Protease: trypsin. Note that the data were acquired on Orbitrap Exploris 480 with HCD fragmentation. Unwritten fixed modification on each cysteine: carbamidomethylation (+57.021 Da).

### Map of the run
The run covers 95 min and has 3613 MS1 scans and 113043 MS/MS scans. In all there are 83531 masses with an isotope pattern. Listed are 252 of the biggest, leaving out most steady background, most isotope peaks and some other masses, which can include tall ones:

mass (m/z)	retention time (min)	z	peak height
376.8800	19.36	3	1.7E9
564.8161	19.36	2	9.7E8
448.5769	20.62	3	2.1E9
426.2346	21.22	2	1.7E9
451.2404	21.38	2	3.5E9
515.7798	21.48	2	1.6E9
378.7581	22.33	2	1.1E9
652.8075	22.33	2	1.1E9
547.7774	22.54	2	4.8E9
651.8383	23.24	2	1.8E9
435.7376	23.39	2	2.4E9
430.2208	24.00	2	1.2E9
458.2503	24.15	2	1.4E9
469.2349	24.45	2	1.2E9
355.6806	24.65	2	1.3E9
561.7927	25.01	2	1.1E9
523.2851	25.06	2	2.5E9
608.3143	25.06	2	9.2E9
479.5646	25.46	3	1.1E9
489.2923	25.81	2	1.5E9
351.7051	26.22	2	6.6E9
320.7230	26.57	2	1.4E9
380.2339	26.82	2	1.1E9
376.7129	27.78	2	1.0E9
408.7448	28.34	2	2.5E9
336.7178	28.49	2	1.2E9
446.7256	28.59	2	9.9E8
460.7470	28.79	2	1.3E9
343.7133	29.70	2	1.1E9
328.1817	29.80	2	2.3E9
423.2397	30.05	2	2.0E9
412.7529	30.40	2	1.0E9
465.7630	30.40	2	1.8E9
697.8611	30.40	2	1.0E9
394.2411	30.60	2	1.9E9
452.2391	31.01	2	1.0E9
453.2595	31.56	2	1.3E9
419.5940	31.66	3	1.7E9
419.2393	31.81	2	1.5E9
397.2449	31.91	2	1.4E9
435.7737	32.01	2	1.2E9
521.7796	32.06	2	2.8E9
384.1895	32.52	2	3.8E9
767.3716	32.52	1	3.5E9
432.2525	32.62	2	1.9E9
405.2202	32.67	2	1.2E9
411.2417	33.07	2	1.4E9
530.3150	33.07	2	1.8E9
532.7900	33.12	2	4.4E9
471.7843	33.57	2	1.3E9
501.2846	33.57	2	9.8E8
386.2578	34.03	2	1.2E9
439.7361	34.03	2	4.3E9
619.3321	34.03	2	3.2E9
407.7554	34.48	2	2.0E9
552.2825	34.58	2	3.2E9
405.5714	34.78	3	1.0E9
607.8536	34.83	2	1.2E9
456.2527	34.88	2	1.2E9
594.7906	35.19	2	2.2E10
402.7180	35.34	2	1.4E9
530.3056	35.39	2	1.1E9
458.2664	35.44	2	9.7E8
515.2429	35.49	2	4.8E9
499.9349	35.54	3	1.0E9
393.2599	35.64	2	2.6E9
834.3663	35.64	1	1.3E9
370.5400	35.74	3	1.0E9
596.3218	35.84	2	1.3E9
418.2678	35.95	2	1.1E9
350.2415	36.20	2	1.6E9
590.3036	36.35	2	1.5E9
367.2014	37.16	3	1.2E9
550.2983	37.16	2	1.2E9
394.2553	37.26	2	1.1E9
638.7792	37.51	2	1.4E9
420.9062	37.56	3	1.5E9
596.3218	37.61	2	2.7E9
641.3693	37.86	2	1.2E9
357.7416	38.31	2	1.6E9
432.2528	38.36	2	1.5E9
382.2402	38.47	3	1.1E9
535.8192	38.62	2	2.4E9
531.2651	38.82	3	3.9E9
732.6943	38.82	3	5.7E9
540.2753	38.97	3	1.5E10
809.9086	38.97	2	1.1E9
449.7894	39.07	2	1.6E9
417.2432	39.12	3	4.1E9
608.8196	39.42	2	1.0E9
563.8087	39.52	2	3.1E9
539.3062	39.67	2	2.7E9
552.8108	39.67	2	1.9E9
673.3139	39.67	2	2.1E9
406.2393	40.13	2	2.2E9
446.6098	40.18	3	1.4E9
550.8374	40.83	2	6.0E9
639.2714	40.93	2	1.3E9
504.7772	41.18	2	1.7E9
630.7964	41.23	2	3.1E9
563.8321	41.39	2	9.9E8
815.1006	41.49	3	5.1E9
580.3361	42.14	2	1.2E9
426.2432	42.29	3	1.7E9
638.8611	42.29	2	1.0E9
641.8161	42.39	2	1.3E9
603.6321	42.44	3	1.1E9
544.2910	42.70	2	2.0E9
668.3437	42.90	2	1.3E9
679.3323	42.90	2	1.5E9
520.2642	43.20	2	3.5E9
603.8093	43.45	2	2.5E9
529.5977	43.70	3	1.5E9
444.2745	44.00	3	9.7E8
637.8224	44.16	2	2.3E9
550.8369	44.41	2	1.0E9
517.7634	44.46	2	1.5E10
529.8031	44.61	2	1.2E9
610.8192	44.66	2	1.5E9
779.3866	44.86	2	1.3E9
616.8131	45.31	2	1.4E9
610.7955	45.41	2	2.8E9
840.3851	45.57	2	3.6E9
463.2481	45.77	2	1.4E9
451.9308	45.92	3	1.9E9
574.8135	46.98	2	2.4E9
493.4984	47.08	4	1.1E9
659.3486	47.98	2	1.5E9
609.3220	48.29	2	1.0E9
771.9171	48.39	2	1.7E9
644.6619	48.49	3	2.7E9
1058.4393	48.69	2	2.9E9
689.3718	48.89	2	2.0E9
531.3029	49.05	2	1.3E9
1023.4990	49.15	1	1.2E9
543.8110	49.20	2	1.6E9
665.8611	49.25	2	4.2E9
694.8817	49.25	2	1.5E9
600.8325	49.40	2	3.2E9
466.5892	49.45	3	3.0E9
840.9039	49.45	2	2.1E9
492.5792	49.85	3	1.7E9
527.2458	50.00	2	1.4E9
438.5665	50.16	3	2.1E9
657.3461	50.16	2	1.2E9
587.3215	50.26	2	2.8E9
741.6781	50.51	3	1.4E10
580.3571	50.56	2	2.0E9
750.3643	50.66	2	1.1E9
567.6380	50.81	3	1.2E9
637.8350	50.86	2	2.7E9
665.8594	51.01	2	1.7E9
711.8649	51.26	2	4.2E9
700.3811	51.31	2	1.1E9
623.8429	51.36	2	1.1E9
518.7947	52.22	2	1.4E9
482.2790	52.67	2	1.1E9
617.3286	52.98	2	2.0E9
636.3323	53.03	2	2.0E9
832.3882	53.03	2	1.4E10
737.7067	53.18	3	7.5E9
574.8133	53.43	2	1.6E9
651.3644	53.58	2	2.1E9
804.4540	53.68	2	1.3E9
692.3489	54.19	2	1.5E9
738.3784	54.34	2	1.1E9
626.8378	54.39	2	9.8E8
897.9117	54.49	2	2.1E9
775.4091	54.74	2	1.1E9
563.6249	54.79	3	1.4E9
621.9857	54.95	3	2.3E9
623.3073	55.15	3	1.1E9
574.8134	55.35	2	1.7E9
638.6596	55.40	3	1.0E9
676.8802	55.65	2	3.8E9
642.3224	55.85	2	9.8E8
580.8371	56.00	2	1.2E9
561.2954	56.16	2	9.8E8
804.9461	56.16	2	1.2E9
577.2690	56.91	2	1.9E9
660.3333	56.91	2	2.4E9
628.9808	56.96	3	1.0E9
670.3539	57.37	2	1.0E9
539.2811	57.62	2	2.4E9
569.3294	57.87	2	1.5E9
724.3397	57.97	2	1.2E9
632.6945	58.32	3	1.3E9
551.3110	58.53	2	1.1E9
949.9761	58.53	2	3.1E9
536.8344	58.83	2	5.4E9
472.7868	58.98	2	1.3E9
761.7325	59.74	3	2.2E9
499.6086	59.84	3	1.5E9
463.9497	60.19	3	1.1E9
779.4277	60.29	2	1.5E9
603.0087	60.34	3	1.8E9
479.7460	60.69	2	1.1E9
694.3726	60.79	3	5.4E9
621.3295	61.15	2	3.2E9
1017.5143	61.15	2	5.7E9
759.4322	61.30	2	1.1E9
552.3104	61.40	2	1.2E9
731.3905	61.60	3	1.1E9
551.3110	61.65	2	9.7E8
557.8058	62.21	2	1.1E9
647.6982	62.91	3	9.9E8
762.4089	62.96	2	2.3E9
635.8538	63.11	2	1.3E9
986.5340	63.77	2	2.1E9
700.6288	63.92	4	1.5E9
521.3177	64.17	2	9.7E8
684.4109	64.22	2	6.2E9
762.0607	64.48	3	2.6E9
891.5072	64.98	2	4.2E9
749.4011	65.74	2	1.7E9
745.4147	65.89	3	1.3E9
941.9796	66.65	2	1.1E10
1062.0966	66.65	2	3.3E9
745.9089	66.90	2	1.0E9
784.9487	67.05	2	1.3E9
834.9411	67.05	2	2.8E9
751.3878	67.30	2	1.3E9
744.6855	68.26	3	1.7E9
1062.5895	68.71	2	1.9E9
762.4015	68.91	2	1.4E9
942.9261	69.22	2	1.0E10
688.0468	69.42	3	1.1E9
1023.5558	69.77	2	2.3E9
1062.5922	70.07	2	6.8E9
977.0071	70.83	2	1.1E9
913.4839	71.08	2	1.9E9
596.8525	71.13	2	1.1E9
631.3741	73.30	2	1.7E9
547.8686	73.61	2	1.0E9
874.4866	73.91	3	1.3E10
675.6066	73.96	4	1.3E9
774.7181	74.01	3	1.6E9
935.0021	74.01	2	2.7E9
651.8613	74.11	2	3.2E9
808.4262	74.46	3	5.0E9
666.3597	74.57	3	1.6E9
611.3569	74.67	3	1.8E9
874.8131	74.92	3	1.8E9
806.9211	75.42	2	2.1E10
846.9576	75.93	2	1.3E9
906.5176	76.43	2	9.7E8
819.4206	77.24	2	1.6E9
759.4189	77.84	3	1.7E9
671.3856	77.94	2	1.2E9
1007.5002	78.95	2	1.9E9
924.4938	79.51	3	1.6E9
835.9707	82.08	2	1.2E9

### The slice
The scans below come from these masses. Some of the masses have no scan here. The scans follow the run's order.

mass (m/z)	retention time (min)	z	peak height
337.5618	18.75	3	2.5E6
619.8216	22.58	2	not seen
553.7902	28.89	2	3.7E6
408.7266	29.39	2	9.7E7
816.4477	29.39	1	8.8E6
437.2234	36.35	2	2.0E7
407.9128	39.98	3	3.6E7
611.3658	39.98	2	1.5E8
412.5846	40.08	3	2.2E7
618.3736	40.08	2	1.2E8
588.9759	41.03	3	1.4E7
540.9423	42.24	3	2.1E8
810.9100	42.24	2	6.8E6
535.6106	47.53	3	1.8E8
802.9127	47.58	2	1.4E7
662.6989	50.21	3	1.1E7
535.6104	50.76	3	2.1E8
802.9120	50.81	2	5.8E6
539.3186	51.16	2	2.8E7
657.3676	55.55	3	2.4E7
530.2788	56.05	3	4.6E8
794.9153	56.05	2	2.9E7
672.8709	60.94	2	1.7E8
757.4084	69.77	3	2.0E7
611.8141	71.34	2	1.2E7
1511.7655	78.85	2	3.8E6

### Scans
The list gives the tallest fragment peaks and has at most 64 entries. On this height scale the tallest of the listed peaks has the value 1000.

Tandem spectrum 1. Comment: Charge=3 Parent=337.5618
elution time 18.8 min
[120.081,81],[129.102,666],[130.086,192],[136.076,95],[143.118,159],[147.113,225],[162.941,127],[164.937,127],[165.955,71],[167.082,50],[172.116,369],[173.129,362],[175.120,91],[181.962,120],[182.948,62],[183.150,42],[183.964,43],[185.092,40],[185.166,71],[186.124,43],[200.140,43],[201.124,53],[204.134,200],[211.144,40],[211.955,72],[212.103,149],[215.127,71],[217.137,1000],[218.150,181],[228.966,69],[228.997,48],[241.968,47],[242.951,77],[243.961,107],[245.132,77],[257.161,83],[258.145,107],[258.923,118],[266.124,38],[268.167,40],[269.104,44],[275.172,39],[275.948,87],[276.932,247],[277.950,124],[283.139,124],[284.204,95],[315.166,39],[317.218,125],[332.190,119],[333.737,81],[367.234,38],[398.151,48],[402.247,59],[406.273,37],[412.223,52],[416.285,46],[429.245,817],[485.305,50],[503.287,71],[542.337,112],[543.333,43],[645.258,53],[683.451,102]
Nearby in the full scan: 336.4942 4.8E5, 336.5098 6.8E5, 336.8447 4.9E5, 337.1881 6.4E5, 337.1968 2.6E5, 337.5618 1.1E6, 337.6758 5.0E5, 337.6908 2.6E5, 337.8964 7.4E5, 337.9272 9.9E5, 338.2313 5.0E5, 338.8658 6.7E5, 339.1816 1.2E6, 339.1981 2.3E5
Fragment matches:
147.113,y1
204.134,y2
317.218,y3
416.285,y4
683.451,y7
406.273,y8²⁺
200.140,b2
129.102,y1-H2O
130.086,y1-NH3
186.124,y2-H2O
Suggested sequence: AKKPGLVIGK [very likely]

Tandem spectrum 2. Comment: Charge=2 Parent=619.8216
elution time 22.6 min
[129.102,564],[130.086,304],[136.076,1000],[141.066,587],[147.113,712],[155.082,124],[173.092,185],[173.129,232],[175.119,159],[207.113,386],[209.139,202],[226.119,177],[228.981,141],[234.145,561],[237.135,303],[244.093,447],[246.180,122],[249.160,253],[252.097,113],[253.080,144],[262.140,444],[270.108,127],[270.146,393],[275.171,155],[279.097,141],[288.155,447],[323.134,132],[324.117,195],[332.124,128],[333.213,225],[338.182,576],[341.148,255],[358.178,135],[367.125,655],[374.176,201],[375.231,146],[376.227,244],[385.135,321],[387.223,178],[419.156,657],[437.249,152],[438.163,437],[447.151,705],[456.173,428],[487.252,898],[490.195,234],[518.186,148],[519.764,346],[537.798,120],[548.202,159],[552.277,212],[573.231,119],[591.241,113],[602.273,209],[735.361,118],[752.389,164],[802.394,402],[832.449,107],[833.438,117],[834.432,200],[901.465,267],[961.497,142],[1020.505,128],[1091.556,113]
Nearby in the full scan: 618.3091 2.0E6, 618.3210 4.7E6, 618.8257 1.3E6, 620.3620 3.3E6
Fragment matches:
147.113,y1
262.140,y2
487.252,y4
602.273,y5
802.394,y7
901.465,y8
519.764,y9²⁺
338.182,b3
437.249,b4
752.389,b7
129.102,y1-H2O
130.086,y1-NH3
1020.505,y9-H2O
173.129,a2
341.148,int(DPQ)
456.173,int(DPQD)
Suggested sequence: TVHVTVDPQDK [near certain]

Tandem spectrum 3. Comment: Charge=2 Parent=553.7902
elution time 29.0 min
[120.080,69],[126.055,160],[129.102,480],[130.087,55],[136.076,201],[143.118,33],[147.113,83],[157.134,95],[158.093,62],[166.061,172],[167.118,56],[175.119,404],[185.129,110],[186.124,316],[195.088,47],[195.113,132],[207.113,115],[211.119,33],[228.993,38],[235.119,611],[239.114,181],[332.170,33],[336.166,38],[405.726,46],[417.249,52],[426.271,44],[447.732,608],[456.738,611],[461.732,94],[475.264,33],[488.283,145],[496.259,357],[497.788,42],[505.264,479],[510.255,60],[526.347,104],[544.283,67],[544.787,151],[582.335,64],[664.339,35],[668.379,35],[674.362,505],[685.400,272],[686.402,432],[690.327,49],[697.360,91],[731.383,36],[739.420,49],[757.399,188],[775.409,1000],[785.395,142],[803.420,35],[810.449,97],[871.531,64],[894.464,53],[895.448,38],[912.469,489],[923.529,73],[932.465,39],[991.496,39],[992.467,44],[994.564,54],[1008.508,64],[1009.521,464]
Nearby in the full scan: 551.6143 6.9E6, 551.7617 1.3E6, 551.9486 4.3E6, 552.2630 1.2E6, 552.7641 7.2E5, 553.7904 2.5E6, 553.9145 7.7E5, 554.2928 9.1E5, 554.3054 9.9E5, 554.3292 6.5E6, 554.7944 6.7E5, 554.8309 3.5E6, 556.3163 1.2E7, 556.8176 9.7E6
Fragment matches:
175.119,y1
417.249,y3
488.283,y4
674.362,y5
775.409,y6
912.469,y7
456.738,y7²⁺
1009.521,y8
505.264,y8²⁺
195.113,b2
332.170,b3
803.420,b7
932.465,b8
158.093,y1-NH3
757.399,y6-H2O
894.464,y7-H2O
895.448,y7-NH3
447.732,y7-H2O²⁺
496.259,y8-H2O²⁺
167.118,a2
544.787,parent-H2O²⁺
157.134,int(AL-CO)
185.129,int(AL)
211.119,int(HT-CO)
235.119,int(PH)
239.114,int(HT)
336.166,int(PHT)
Suggested sequence: PPHTWALER [near certain]

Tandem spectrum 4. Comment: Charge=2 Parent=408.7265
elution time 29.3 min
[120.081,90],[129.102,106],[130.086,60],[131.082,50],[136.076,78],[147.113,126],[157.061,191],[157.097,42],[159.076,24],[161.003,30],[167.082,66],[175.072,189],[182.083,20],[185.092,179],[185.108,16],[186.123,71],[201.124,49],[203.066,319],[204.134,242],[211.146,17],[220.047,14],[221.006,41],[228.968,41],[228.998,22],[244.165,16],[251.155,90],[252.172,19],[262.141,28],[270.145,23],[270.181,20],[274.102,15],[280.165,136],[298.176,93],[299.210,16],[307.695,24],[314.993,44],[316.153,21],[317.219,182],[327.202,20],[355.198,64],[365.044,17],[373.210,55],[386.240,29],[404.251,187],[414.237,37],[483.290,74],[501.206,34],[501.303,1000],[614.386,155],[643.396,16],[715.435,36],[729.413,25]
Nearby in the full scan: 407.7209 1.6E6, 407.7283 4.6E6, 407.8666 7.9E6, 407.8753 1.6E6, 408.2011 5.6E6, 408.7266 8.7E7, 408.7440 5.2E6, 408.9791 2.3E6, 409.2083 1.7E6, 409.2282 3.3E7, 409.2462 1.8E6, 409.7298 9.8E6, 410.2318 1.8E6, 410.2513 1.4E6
Fragment matches:
147.113,y1
204.134,y2
317.219,y3
404.251,y4
501.303,y5
251.155,y5²⁺
614.386,y6
307.695,y6²⁺
729.413,y7
203.066,b2
316.153,b3
129.102,y1-H2O
130.086,y1-NH3
186.123,y2-H2O
386.240,y4-H2O
483.290,y5-H2O
175.072,a2
157.097,int(PS-CO)
167.082,int(PS-H2O)
185.092,int(PS)
201.124,int(SI)
211.146,int(IP)
280.165,int(IPS-H2O)
298.176,int(IPS)
355.198,int(PSIG)
Suggested sequence: SDIPSIGK [near certain]

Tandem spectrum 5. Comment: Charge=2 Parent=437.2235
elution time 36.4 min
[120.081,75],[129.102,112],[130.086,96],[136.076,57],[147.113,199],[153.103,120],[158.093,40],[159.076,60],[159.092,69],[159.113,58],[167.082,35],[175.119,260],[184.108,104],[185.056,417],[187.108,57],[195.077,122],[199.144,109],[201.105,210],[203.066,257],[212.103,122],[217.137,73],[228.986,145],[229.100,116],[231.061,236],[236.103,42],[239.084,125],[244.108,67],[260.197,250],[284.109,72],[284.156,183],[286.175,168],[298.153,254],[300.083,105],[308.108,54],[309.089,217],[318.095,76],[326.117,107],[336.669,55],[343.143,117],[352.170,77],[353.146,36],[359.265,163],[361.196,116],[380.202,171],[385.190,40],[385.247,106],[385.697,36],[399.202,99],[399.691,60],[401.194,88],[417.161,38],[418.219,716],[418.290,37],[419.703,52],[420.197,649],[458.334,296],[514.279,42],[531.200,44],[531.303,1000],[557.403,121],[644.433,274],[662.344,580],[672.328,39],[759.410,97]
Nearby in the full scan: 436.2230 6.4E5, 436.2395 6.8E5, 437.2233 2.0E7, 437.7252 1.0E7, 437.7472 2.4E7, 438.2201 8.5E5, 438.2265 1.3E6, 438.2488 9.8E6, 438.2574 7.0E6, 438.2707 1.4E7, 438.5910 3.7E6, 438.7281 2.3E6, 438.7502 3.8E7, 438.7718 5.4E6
Fragment matches:
175.119,y1
361.196,y2
418.219,y3
531.303,y4
662.344,y5
380.202,y6²⁺
212.103,b2
343.143,b3
158.093,y1-NH3
401.194,y3-NH3
514.279,y4-NH3
195.077,b2-NH3
326.117,b3-NH3
184.108,a2
159.092,W immonium
Suggested sequence: NPMIGWR [near certain]

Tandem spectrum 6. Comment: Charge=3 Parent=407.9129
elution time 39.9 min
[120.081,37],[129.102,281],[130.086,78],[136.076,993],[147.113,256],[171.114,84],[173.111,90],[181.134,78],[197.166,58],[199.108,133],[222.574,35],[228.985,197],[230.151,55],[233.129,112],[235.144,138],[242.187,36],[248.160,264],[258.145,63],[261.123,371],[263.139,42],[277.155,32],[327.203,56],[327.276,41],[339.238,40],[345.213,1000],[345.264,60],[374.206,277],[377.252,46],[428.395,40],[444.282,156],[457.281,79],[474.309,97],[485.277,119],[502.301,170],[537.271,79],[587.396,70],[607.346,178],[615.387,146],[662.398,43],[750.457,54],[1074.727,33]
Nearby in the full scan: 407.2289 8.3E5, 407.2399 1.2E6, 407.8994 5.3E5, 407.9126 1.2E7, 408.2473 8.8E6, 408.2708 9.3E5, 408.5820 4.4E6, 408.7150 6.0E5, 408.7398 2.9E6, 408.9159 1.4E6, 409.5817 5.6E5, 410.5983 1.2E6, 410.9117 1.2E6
Fragment matches:
147.113,y1
248.160,y2
345.213,y3
173.111,y3²⁺
444.282,y4
607.346,y5
242.187,b2
339.238,b3
502.301,b4
615.387,b5
129.102,y1-H2O
130.086,y1-NH3
230.151,y2-H2O
327.203,y3-H2O
485.277,b4-NH3
474.309,a4
587.396,a5
171.114,int(PT-CO)
199.108,int(PT)
233.129,int(PY-CO)
235.144,int(YV-CO)
261.123,int(PY)
263.139,int(YV)
277.155,int(YI)
374.206,int(IPY)
537.271,int(PYIY)
136.076,Y immonium
Suggested sequence: KIPYIYVPTK [near certain]

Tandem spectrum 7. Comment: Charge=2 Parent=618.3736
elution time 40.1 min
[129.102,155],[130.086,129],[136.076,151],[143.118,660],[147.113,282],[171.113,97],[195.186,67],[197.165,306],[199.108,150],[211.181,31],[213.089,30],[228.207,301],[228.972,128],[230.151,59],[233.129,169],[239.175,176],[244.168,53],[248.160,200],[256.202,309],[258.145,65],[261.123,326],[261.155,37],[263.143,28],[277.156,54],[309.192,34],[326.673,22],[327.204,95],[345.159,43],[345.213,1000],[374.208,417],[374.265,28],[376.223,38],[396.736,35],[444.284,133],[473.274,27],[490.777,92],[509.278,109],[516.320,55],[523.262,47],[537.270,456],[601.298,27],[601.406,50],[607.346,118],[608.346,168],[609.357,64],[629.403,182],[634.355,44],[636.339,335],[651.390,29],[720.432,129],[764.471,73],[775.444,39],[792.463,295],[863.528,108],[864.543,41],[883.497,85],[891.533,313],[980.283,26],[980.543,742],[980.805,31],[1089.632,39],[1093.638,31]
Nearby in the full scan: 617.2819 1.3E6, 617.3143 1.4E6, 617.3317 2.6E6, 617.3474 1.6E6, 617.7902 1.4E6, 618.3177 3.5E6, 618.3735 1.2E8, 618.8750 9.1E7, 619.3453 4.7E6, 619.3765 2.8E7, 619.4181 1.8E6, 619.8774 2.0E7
Relative to scan 6, the neutral mass is about 14.02 Da heavier. The peaks in common include that scan's y1, y2, y3, y4 and y5. Shifted by that mass: scan 6's b2 to 256.202, b4 to 516.320, b5 to 629.403.
Fragment matches:
147.113,y1
248.160,y2
345.213,y3
444.284,y4
607.346,y5
720.432,y6
883.497,y7
980.543,y8
490.777,y8²⁺
1093.638,y9
256.202,b2
516.320,b4
629.403,b5
792.463,b6
396.736,b6²⁺
891.533,b7
1089.632,b9
129.102,y1-H2O
130.086,y1-NH3
230.151,y2-H2O
327.204,y3-H2O
239.175,b2-NH3
775.444,b6-NH3
228.207,a2
601.406,a5
764.471,a6
609.357,parent-H2O²⁺
171.113,int(PT-CO)
199.108,int(PT)
233.129,int(PY-CO)
261.123,int(PY)
277.156,int(YI)
374.208,int(IPY)
376.223,int(IYV)
473.274,int(IYVP)
537.270,int(PYIY)
636.339,int(PYIYV)
136.076,Y immonium
Suggested sequence: K(+14.02)IPYIYVPTK [very likely]

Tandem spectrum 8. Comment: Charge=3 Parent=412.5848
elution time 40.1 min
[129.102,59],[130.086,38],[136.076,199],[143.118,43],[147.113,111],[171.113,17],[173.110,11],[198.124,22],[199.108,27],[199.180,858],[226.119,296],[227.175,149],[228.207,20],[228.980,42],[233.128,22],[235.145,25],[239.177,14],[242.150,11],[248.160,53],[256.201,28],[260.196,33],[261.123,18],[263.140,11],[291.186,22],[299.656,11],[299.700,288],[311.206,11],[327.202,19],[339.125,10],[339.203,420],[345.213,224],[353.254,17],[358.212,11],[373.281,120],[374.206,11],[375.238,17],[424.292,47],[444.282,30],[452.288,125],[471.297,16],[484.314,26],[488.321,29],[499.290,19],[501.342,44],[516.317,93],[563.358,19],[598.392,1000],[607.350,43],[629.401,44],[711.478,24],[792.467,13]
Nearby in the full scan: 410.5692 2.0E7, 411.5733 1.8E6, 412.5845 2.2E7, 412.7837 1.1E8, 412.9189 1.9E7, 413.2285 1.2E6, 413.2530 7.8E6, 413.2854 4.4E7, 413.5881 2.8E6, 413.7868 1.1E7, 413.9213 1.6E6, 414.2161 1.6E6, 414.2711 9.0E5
The same neutral mass as scan 7, in a different charge state and at about the same time. The peaks in common include that scan's b4, b5, b6, y1, y2, y3, y4 and y5.
Fragment matches:
147.113,y1
248.160,y2
345.213,y3
173.110,y3²⁺
444.282,y4
607.350,y5
256.201,b2
353.254,b3
516.317,b4
629.401,b5
792.467,b6
129.102,y1-H2O
130.086,y1-NH3
327.202,y3-H2O
239.177,b2-NH3
499.290,b4-NH3
228.207,a2
488.321,a4
374.206,int(IPY)
136.076,Y immonium
Suggested sequence: K(+14.02)IPYIYVPTK [very likely]

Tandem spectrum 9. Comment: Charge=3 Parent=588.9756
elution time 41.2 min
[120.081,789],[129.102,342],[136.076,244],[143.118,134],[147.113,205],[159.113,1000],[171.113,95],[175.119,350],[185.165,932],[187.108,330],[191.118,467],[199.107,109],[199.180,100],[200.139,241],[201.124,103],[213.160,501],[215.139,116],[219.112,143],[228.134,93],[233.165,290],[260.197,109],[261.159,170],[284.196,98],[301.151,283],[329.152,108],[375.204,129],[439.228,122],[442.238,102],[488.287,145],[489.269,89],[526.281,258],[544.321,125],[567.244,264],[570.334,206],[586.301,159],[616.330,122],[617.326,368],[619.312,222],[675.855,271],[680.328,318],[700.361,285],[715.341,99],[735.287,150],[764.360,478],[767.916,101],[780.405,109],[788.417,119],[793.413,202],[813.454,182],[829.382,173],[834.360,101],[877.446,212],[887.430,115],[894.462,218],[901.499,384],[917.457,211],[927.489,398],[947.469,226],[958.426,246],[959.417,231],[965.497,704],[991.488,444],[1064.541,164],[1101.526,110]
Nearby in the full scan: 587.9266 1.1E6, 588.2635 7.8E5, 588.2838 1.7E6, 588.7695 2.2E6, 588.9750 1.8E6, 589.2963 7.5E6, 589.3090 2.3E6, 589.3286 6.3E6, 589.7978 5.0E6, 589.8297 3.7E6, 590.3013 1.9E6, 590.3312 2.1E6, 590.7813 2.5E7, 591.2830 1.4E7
Fragment matches:
175.119,y1
780.405,y7
526.281,y9²⁺
619.312,y11²⁺
675.855,y12²⁺
767.916,y14²⁺
120.081,F immonium
Suggested sequence: ETALLADEK(+14.02)SGFSNIR [long shot] or ETALLADE(+14.02)KSGFSNIR [long shot]
Too few site-determining ions to place the modification firmly.

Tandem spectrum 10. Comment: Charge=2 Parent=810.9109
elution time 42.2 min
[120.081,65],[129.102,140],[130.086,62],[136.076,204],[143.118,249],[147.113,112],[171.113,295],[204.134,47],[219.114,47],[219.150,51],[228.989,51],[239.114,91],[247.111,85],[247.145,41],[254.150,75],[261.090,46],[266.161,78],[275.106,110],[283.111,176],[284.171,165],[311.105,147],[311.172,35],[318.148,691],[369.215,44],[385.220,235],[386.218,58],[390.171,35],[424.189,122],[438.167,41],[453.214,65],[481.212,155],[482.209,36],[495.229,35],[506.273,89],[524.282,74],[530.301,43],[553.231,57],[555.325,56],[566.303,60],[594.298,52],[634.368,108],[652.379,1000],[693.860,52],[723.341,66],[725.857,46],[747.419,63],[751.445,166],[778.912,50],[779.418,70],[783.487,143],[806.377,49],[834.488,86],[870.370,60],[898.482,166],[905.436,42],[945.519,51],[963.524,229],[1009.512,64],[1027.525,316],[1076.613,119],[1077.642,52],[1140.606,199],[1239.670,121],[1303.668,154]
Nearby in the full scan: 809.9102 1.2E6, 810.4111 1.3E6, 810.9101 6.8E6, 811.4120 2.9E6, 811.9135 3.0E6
Fragment matches:
147.113,y1
284.171,y2
385.220,y3
555.325,y5
652.379,y6
751.445,y7
898.482,y8
1027.525,y9
1140.606,y10
1303.668,y11
725.857,y12²⁺
171.113,b2
318.148,b3
481.212,b4
594.298,b5
723.341,b6
870.370,b7
129.102,y1-H2O
130.086,y1-NH3
266.161,y2-H2O
634.368,y6-H2O
834.488,y8-CH4SO
963.524,y9-CH4SO
1009.512,y9-H2O
1076.613,y10-CH4SO
1239.670,y11-CH4SO
693.860,y12-CH4SO²⁺
254.150,b3-CH4SO
530.301,b5-CH4SO
806.377,b7-CH4SO
143.118,a2
453.214,a4
566.303,a5
778.912,parent-CH4SO²⁺
219.114,int(VM(+15.99)-CO)
239.114,int(TH)
247.111,int(VM(+15.99))
283.111,int(M(+15.99)Y-CO)
311.105,int(M(+15.99)Y)
369.215,int(PGIT)
390.171,int(LEM(+15.99))
424.189,int(M(+15.99)YL)
506.273,int(PGITH)
553.231,int(M(+15.99)YLE)
136.076,Y immonium
779.418,parent-CH4SO²⁺ iso1
Suggested sequence: AVM(+15.99)YLEM(+15.99)VPGITHK [near certain]

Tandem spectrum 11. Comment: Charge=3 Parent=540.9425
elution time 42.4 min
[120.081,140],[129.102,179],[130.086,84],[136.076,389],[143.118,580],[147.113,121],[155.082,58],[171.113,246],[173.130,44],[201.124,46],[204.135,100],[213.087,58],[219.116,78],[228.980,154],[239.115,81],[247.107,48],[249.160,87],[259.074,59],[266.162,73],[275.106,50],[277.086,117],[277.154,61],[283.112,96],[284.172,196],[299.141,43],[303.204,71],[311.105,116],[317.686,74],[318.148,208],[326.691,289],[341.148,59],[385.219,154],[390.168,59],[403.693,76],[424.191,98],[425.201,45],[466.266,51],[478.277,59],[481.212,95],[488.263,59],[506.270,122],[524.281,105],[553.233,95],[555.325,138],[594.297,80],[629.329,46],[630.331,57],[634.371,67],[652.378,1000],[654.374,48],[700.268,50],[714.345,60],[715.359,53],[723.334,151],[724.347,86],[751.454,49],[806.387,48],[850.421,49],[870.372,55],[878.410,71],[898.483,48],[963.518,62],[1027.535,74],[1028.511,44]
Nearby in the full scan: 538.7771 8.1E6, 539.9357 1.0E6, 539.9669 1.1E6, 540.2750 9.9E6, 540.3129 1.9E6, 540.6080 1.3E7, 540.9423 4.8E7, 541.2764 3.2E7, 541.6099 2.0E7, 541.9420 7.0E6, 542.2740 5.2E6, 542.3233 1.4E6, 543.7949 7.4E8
Same neutral mass as scan 10, in a different charge state and at about the same time. Shared peaks include scan 10's b6, b7, y1, y2, y3, y5, y6 and y8.
Fragment matches:
147.113,y1
284.172,y2
385.219,y3
555.325,y5
652.378,y6
326.691,y6²⁺
898.483,y8
171.113,b2
318.148,b3
481.212,b4
594.297,b5
723.334,b6
870.372,b7
129.102,y1-H2O
130.086,y1-NH3
266.162,y2-H2O
634.371,y6-H2O
317.686,y6-H2O²⁺
143.118,a2
155.082,int(PG)
239.115,int(TH)
249.160,int(YL-CO)
259.074,int(EM(+15.99)-H2O)
277.086,int(EM(+15.99))
277.154,int(YL)
283.112,int(M(+15.99)Y-CO)
311.105,int(M(+15.99)Y)
390.168,int(LEM(+15.99))
424.191,int(M(+15.99)YL)
506.270,int(PGITH)
553.233,int(M(+15.99)YLE)
136.076,Y immonium
Suggested sequence: AVM(+15.99)YLEM(+15.99)VPGITHK [near certain]

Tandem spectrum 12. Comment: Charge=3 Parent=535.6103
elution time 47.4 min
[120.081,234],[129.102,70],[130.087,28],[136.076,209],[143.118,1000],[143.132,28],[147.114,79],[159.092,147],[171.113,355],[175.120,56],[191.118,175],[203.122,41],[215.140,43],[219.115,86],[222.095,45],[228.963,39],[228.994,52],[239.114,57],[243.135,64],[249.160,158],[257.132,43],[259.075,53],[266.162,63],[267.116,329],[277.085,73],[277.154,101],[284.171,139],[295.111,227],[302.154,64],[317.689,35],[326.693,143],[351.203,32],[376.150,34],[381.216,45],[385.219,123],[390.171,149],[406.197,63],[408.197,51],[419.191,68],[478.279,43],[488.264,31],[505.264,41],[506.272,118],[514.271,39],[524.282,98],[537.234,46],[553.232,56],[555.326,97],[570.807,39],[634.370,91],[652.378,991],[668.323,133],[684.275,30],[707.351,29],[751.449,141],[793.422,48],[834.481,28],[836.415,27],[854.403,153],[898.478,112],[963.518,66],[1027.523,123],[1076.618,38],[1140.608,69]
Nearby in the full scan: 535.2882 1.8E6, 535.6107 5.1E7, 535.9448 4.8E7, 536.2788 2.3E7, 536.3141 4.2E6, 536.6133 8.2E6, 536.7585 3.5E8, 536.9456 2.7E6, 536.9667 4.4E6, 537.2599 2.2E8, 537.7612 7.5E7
Compared with scan 11, this peptide measures about 16.00 Da lighter. Shared peaks include scan 11's b2, y1, y2, y3, y5, y6, y6²⁺ and y8. Shifted by that mass: that scan's b3 to 302.154, b6 to 707.351.
Fragment matches:
147.114,y1
284.171,y2
385.219,y3
555.326,y5
652.378,y6
326.693,y6²⁺
751.449,y7
898.478,y8
1027.523,y9
514.271,y9²⁺
1140.608,y10
570.807,y10²⁺
171.113,b2
302.154,b3
707.351,b6
129.102,y1-H2O
130.087,y1-NH3
266.162,y2-H2O
634.370,y6-H2O
317.689,y6-H2O²⁺
834.481,y8-CH4SO
505.264,y9-H2O²⁺
1076.618,y10-CH4SO
143.118,a2
215.140,int(IT)
239.114,int(TH)
243.135,int(LE)
249.160,int(YL-CO)
259.075,int(EM(+15.99)-H2O)
267.116,int(MY-CO)
277.085,int(EM(+15.99))
277.154,int(YL)
295.111,int(MY)
390.171,int(LEM(+15.99))
406.197,int(YLE)
408.197,int(MYL)
506.272,int(PGITH)
537.234,int(MYLE)
553.232,int(YLEM(+15.99))
136.076,Y immonium
Suggested sequence: AVMYLEM(+15.99)VPGITHK [near certain]

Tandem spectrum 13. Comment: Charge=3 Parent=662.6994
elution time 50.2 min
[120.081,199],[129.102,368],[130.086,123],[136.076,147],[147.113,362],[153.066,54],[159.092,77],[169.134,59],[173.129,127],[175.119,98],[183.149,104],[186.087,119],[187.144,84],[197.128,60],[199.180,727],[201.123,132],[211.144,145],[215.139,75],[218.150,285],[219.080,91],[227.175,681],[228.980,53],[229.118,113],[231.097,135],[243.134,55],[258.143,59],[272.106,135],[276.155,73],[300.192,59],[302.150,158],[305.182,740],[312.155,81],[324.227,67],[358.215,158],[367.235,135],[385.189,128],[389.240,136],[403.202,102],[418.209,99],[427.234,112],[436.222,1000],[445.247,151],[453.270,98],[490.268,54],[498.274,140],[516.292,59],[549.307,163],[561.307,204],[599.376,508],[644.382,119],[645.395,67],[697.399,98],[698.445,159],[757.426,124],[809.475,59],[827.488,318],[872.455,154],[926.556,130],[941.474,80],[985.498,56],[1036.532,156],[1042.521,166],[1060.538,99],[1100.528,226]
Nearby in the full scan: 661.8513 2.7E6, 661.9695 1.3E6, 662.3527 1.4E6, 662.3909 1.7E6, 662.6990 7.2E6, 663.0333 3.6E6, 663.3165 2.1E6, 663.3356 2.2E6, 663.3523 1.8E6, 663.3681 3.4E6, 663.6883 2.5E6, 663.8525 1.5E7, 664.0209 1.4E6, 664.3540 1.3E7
Fragment matches:
147.113,y1
276.155,y2
389.240,y3
599.376,y5
300.192,y5²⁺
698.445,y6
827.488,y7
926.556,y8
490.268,b4
561.307,b5
757.426,b7
872.455,b8
1060.538,b10
129.102,y1-H2O
130.086,y1-NH3
258.143,y2-H2O
809.475,y7-H2O
549.307,y10-NH3²⁺
941.474,b9-H2O
1042.521,b10-H2O
312.155,int(PVD)
324.227,int(PII)
453.270,int(PIIE)
Suggested sequence: KTLM(+15.99)APVDSTVEVPIIEK [near certain]

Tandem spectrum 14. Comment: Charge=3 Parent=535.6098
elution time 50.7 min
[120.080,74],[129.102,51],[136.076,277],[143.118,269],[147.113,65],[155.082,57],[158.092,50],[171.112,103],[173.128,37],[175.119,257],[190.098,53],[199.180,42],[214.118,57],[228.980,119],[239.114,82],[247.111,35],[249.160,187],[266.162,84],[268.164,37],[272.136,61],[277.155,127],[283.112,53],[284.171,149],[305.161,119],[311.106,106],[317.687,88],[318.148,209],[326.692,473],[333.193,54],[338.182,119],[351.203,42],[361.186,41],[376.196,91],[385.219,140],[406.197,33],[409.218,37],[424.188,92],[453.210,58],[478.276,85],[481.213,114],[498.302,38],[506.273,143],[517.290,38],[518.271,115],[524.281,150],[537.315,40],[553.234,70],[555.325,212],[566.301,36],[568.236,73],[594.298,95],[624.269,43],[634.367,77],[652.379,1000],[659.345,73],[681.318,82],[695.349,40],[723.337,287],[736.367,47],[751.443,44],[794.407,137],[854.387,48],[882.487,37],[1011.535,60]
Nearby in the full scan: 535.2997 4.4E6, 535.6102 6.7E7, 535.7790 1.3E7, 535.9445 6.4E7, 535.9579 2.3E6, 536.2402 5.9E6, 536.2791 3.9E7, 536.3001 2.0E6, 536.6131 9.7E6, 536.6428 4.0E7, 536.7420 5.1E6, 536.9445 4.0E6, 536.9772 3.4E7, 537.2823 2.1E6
The same precursor as scan 12, but 3 min later. A modification may sit on another residue here, which would move the fragments between the two sites. The peaks in common include scan 12's b2, y1, y2, y3, y5, y6, y6²⁺ and y7.
Fragment matches:
147.113,y1
284.171,y2
385.219,y3
498.302,y4
555.325,y5
652.379,y6
326.692,y6²⁺
751.443,y7
882.487,y8
1011.535,y9
506.273,y9²⁺
171.112,b2
318.148,b3
481.213,b4
594.298,b5
723.337,b6
854.387,b7
129.102,y1-H2O
266.162,y2-H2O
537.315,y5-H2O
634.367,y6-H2O
317.687,y6-H2O²⁺
143.118,a2
566.301,a5
155.082,int(PG)
239.114,int(TH)
247.111,int(VM(+15.99))
249.160,int(YL-CO)
268.164,int(PGI)
277.155,int(YL)
283.112,int(M(+15.99)Y-CO)
311.106,int(M(+15.99)Y)
406.197,int(YLE)
409.218,int(GITH)
424.188,int(M(+15.99)YL)
553.234,int(M(+15.99)YLE)
136.076,Y immonium
Suggested sequence: AVM(+15.99)YLEMVPGITHK [near certain]

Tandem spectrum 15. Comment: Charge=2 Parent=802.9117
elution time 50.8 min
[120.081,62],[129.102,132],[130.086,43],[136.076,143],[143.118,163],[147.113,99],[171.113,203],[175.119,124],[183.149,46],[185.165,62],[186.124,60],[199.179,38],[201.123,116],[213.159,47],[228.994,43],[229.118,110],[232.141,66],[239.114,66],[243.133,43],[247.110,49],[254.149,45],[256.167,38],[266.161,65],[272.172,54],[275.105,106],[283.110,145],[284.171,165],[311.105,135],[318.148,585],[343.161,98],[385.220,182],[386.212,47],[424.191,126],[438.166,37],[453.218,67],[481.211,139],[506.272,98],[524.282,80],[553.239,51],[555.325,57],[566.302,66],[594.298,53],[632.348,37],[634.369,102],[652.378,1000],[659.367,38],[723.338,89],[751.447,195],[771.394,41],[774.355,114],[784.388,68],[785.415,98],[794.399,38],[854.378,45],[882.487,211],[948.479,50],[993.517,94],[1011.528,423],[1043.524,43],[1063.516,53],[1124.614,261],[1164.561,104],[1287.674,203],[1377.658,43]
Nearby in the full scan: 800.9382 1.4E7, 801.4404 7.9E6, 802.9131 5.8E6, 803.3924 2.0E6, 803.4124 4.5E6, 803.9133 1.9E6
The same neutral mass as scan 12, in a different charge state, but 3 min later. A modification may sit on another residue here, which would move the fragments between the two sites. Recurring here: that scan's b2, y1, y2, y3, y5, y6 and y7.
Fragment matches:
147.113,y1
284.171,y2
385.220,y3
555.325,y5
652.378,y6
751.447,y7
882.487,y8
1011.528,y9
506.272,y9²⁺
1124.614,y10
1287.674,y11
171.113,b2
318.148,b3
481.211,b4
594.298,b5
723.338,b6
854.378,b7
129.102,y1-H2O
130.086,y1-NH3
266.161,y2-H2O
634.369,y6-H2O
993.517,y9-H2O
254.149,b3-CH4SO
1043.524,b10-CH4SO
143.118,a2
453.218,a4
566.302,a5
794.399,parent-NH3²⁺
239.114,int(TH)
243.133,int(LE)
247.110,int(VM(+15.99))
283.110,int(M(+15.99)Y-CO)
311.105,int(M(+15.99)Y)
424.191,int(M(+15.99)YL)
136.076,Y immonium
Suggested sequence: AVM(+15.99)YLEMVPGITHK [near certain]

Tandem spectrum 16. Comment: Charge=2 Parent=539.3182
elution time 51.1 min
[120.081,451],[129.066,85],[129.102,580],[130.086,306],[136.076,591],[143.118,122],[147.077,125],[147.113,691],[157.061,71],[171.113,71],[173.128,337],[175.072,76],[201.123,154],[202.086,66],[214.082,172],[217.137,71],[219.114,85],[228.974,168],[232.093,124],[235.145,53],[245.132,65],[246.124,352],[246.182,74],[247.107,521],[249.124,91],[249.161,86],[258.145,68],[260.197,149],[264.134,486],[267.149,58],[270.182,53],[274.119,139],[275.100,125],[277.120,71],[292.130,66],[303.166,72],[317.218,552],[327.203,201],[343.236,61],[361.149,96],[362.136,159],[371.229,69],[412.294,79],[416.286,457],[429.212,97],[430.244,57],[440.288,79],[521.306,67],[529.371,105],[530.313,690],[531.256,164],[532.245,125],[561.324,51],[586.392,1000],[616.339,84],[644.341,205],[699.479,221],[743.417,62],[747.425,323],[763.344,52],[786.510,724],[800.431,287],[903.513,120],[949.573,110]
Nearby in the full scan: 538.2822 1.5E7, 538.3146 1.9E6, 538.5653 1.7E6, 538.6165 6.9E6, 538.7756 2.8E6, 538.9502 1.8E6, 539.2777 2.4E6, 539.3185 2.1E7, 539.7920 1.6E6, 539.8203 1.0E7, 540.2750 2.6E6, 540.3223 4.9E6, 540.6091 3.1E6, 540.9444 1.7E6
Fragment matches:
147.113,y1
260.197,y2
317.218,y3
416.286,y4
529.371,y5
586.392,y6
699.479,y7
786.510,y8
949.573,y9
292.130,b2
129.102,y1-H2O
130.086,y1-NH3
274.119,b2-H2O
275.100,b2-NH3
361.149,b3-H2O
362.136,b3-NH3
531.256,b5-H2O
532.245,b5-NH3
644.341,b6-H2O
743.417,b7-H2O
800.431,b8-H2O
264.134,a2
530.313,parent-H2O²⁺
143.118,int(LG-CO)
171.113,int(LG)
173.128,int(SL-CO)
201.123,int(SL)
258.145,int(SLG)
270.182,int(GIV)
327.203,int(GIVG)
371.229,int(SLGI)
136.076,Y immonium
Suggested sequence: QYSLGIVGIK [near certain]

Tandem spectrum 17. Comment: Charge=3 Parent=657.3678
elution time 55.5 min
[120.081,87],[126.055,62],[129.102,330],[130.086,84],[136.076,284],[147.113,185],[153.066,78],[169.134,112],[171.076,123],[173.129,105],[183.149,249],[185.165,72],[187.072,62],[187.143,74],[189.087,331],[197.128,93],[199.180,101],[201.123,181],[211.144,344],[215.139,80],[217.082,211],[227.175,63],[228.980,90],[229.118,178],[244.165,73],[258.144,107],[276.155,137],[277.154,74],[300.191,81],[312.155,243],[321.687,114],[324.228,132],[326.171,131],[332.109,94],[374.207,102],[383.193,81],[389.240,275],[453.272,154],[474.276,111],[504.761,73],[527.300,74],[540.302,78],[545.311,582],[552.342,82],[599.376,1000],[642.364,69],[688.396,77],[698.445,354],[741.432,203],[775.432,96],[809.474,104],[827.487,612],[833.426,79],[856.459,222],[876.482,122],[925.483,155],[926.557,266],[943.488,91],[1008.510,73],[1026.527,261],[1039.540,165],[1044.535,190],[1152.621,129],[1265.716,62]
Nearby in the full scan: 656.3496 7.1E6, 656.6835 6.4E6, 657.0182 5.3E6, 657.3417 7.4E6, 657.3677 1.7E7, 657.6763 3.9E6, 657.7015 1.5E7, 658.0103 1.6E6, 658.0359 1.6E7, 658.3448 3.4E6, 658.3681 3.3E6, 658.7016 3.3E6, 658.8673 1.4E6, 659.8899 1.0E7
Against scan 13, the neutral mass is about 15.99 Da lighter. The peaks in common include that scan's y1, y2, y3, y5, y5²⁺, y6, y7 and y8. Moved by the same mass: scan 13's b4 to 474.276, b5 to 545.311, b7 to 741.432, b8 to 856.459, b10 to 1044.535.
Fragment matches:
147.113,y1
276.155,y2
389.240,y3
599.376,y5
300.191,y5²⁺
698.445,y6
827.487,y7
926.557,y8
474.276,b4
545.311,b5
642.364,b6
321.687,b6²⁺
741.432,b7
856.459,b8
943.488,b9
1044.535,b10
129.102,y1-H2O
130.086,y1-NH3
258.144,y2-H2O
809.474,y7-H2O
527.300,b5-H2O
925.483,b9-H2O
1026.527,b10-H2O
169.134,int(PV-CO)
171.076,int(ST-H2O)
173.129,int(TV-CO)
183.149,int(PI-CO)
187.143,int(TL-CO)
189.087,int(ST)
197.128,int(PV)
199.180,int(II-CO)
201.123,int(TV)
211.144,int(PI)
215.139,int(TL)
227.175,int(II)
229.118,int(VE)
312.155,int(PVD)
324.228,int(PII)
326.171,int(EVP)
383.193,int(APVD)
453.272,int(PIIE)
Suggested sequence: KTLMAPVDSTVEVPIIEK [near certain]

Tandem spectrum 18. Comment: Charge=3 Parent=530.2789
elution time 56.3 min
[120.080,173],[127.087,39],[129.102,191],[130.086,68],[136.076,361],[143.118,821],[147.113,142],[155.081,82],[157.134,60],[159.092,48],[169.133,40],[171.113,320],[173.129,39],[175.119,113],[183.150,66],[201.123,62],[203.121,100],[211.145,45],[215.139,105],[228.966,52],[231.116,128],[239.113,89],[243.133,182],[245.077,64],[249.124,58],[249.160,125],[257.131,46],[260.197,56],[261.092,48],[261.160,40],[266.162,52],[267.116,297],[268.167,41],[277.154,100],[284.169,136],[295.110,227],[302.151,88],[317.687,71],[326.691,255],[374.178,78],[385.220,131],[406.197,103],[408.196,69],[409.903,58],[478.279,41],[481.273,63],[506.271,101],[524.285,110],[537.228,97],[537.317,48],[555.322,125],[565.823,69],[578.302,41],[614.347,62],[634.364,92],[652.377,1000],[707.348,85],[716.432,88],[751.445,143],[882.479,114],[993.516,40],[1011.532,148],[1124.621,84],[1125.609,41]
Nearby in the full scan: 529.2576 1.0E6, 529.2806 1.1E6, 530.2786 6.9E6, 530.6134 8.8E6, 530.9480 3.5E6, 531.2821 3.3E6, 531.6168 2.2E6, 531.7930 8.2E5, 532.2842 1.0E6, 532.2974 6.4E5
Relative to scan 14, this peptide measures about 15.99 Da lighter. The peaks in common include scan 14's y3, y5, y6, y6²⁺, y7, y8, y9 and y9²⁺. Moved by the same mass: scan 14's b3 to 302.151, b5 to 578.302, b6 to 707.348.
Fragment matches:
147.113,y1
284.169,y2
385.220,y3
555.322,y5
652.377,y6
326.691,y6²⁺
751.445,y7
882.479,y8
1011.532,y9
506.271,y9²⁺
1124.621,y10
171.113,b2
302.151,b3
578.302,b5
707.348,b6
129.102,y1-H2O
130.086,y1-NH3
266.162,y2-H2O
481.273,y4-NH3
537.317,y5-H2O
634.364,y6-H2O
317.687,y6-H2O²⁺
993.516,y9-H2O
143.118,a2
524.285,parent-H2O³⁺
127.087,int(PG-CO)
155.081,int(PG)
203.121,int(VM-CO)
215.139,int(IT)
231.116,int(VM)
239.113,int(TH)
243.133,int(LE)
249.160,int(YL-CO)
261.092,int(EM)
267.116,int(MY-CO)
268.167,int(PGI)
277.154,int(YL)
295.110,int(MY)
406.197,int(YLE)
408.196,int(MYL)
136.076,Y immonium
Suggested sequence: AVMYLEMVPGITHK [near certain]

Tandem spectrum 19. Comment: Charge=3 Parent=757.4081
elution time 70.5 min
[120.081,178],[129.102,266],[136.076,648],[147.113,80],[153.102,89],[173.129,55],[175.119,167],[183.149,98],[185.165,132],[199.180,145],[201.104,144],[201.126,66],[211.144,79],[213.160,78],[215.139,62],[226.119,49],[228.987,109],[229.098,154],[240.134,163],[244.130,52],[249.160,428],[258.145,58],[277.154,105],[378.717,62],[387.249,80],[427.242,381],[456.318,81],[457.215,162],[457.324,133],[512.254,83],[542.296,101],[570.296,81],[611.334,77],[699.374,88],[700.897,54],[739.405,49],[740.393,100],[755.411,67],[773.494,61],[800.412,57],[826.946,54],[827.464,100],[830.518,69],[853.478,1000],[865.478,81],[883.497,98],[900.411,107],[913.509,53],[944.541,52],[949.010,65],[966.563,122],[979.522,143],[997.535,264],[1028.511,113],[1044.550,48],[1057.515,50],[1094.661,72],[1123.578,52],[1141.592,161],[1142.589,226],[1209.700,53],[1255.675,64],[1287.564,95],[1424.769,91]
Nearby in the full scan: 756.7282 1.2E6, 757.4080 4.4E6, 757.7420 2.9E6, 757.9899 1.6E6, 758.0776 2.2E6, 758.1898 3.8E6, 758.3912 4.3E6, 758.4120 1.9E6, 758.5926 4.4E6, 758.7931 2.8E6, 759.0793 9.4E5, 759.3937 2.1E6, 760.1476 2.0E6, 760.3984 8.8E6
Fragment matches:
175.119,y1
378.717,y6²⁺
853.478,y7
427.242,y7²⁺
966.563,y8
1094.661,y9
1424.769,y12
826.946,y14²⁺
883.497,y15²⁺
949.010,y16²⁺
997.535,y17²⁺
277.154,b2
739.405,y6-NH3
249.160,a2
183.149,int(LP-CO)
211.144,int(LP)
244.130,int(DK)
457.215,int(PMID)
570.296,int(PMIDI)
136.076,Y immonium
Suggested sequence: YLPMIDISQDKIPPEILER [near certain]

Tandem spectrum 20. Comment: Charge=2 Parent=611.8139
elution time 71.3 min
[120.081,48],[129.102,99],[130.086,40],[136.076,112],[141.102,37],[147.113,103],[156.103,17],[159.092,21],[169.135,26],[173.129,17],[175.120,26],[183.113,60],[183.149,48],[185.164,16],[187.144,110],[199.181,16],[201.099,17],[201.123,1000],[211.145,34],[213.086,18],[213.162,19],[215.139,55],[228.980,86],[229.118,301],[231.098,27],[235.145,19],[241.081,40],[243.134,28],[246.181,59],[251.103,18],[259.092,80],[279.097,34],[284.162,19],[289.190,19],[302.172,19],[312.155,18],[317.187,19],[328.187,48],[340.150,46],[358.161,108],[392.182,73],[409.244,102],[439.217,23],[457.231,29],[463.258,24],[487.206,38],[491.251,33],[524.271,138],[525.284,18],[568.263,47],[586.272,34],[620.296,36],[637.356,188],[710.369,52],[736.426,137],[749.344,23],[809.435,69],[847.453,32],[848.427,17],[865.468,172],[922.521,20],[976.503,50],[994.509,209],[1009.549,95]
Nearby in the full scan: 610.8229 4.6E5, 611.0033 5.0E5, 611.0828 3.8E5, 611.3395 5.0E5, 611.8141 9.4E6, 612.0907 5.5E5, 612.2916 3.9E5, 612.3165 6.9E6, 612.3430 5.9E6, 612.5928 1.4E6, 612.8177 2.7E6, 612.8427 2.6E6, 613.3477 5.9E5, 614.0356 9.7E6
Fragment matches:
147.113,y1
246.181,y2
409.244,y3
524.271,y4
637.356,y5
736.426,y6
865.468,y7
994.509,y8
229.118,b2
358.161,b3
487.206,b4
586.272,b5
129.102,y1-H2O
130.086,y1-NH3
847.453,y7-H2O
976.503,y8-H2O
340.150,b3-H2O
568.263,b5-H2O
201.123,a2
185.164,int(VL-CO)
213.162,int(VL)
215.139,int(LE-CO)
231.098,int(EE-CO)
241.081,int(EE-H2O)
243.134,int(LE)
251.103,int(DY-CO)
259.092,int(EE)
279.097,int(DY)
328.187,int(VLD)
392.182,int(LDY)
457.231,int(EVLD)
491.251,int(VLDY)
136.076,Y immonium
Suggested sequence: DLEEVLDYVK [near certain]

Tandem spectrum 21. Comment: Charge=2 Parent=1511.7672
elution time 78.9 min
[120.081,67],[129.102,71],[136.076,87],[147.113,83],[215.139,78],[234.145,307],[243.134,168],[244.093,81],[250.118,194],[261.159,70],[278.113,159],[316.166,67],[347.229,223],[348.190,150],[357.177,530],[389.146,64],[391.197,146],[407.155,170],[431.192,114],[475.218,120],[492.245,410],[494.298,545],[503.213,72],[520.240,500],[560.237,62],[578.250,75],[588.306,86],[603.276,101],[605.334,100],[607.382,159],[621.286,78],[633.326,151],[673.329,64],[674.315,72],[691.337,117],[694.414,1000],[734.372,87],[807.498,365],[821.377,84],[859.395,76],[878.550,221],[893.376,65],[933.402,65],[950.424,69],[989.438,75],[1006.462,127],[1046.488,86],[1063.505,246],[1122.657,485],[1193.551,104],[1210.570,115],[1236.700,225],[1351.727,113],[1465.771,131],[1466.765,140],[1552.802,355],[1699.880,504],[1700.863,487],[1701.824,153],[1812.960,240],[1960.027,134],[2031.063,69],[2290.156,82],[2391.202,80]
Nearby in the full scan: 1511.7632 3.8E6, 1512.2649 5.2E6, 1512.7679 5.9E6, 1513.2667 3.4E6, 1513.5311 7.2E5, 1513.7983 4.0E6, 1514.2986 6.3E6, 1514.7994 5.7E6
Fragment matches:
147.113,y1
234.145,y2
347.229,y3
494.298,y4
607.382,y5
694.414,y6
807.498,y7
1122.657,y10
1236.700,y11
1351.727,y12
1465.771,y13
1552.802,y14
1699.880,y15
1812.960,y16
1960.027,y17
2031.063,y18
243.134,b2
357.177,b3
520.240,b4
633.326,b5
734.372,b6
1063.505,b10
1210.570,b11
129.102,y1-H2O
503.213,b4-NH3
1046.488,b10-NH3
1193.551,b11-NH3
215.139,a2
492.245,a4
605.334,a5
244.093,int(EN)
250.118,int(NY-CO)
261.159,int(FI)
278.113,int(NY)
316.166,int(PFA)
348.190,int(IFS)
389.146,int(ENY-H2O)
391.197,int(NYI)
407.155,int(ENY)
120.081,F immonium
136.076,Y immonium
1466.765,y13 iso1
Suggested sequence: IENYITGSNAFIFSNDNPFAISIFLSK [near certain]

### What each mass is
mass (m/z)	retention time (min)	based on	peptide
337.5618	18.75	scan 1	AKKPGLVIGK
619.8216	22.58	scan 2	TVHVTVDPQDK
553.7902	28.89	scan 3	PPHTWALER
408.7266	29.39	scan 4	SDIPSIGK
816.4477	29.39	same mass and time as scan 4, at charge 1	SDIPSIGK
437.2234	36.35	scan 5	NPMIGWR
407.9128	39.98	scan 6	KIPYIYVPTK
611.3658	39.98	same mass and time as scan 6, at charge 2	KIPYIYVPTK
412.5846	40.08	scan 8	K(+14.02)IPYIYVPTK
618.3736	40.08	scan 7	K(+14.02)IPYIYVPTK
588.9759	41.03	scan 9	ETALLADEK(+14.02)SGFSNIR (only a guess)
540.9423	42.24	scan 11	AVM(+15.99)YLEM(+15.99)VPGITHK
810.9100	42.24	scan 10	AVM(+15.99)YLEM(+15.99)VPGITHK
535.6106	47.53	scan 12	AVMYLEM(+15.99)VPGITHK
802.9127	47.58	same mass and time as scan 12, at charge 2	AVMYLEM(+15.99)VPGITHK
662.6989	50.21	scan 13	KTLM(+15.99)APVDSTVEVPIIEK
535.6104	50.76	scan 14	AVM(+15.99)YLEMVPGITHK
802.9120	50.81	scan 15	AVM(+15.99)YLEMVPGITHK
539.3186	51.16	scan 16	QYSLGIVGIK
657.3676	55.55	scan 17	KTLMAPVDSTVEVPIIEK
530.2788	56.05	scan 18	AVMYLEMVPGITHK
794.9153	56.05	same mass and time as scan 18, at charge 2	AVMYLEMVPGITHK
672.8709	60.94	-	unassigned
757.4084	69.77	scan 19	YLPMIDISQDKIPPEILER
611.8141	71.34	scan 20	DLEEVLDYVK
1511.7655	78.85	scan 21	IENYITGSNAFIFSNDNPFAISIFLSK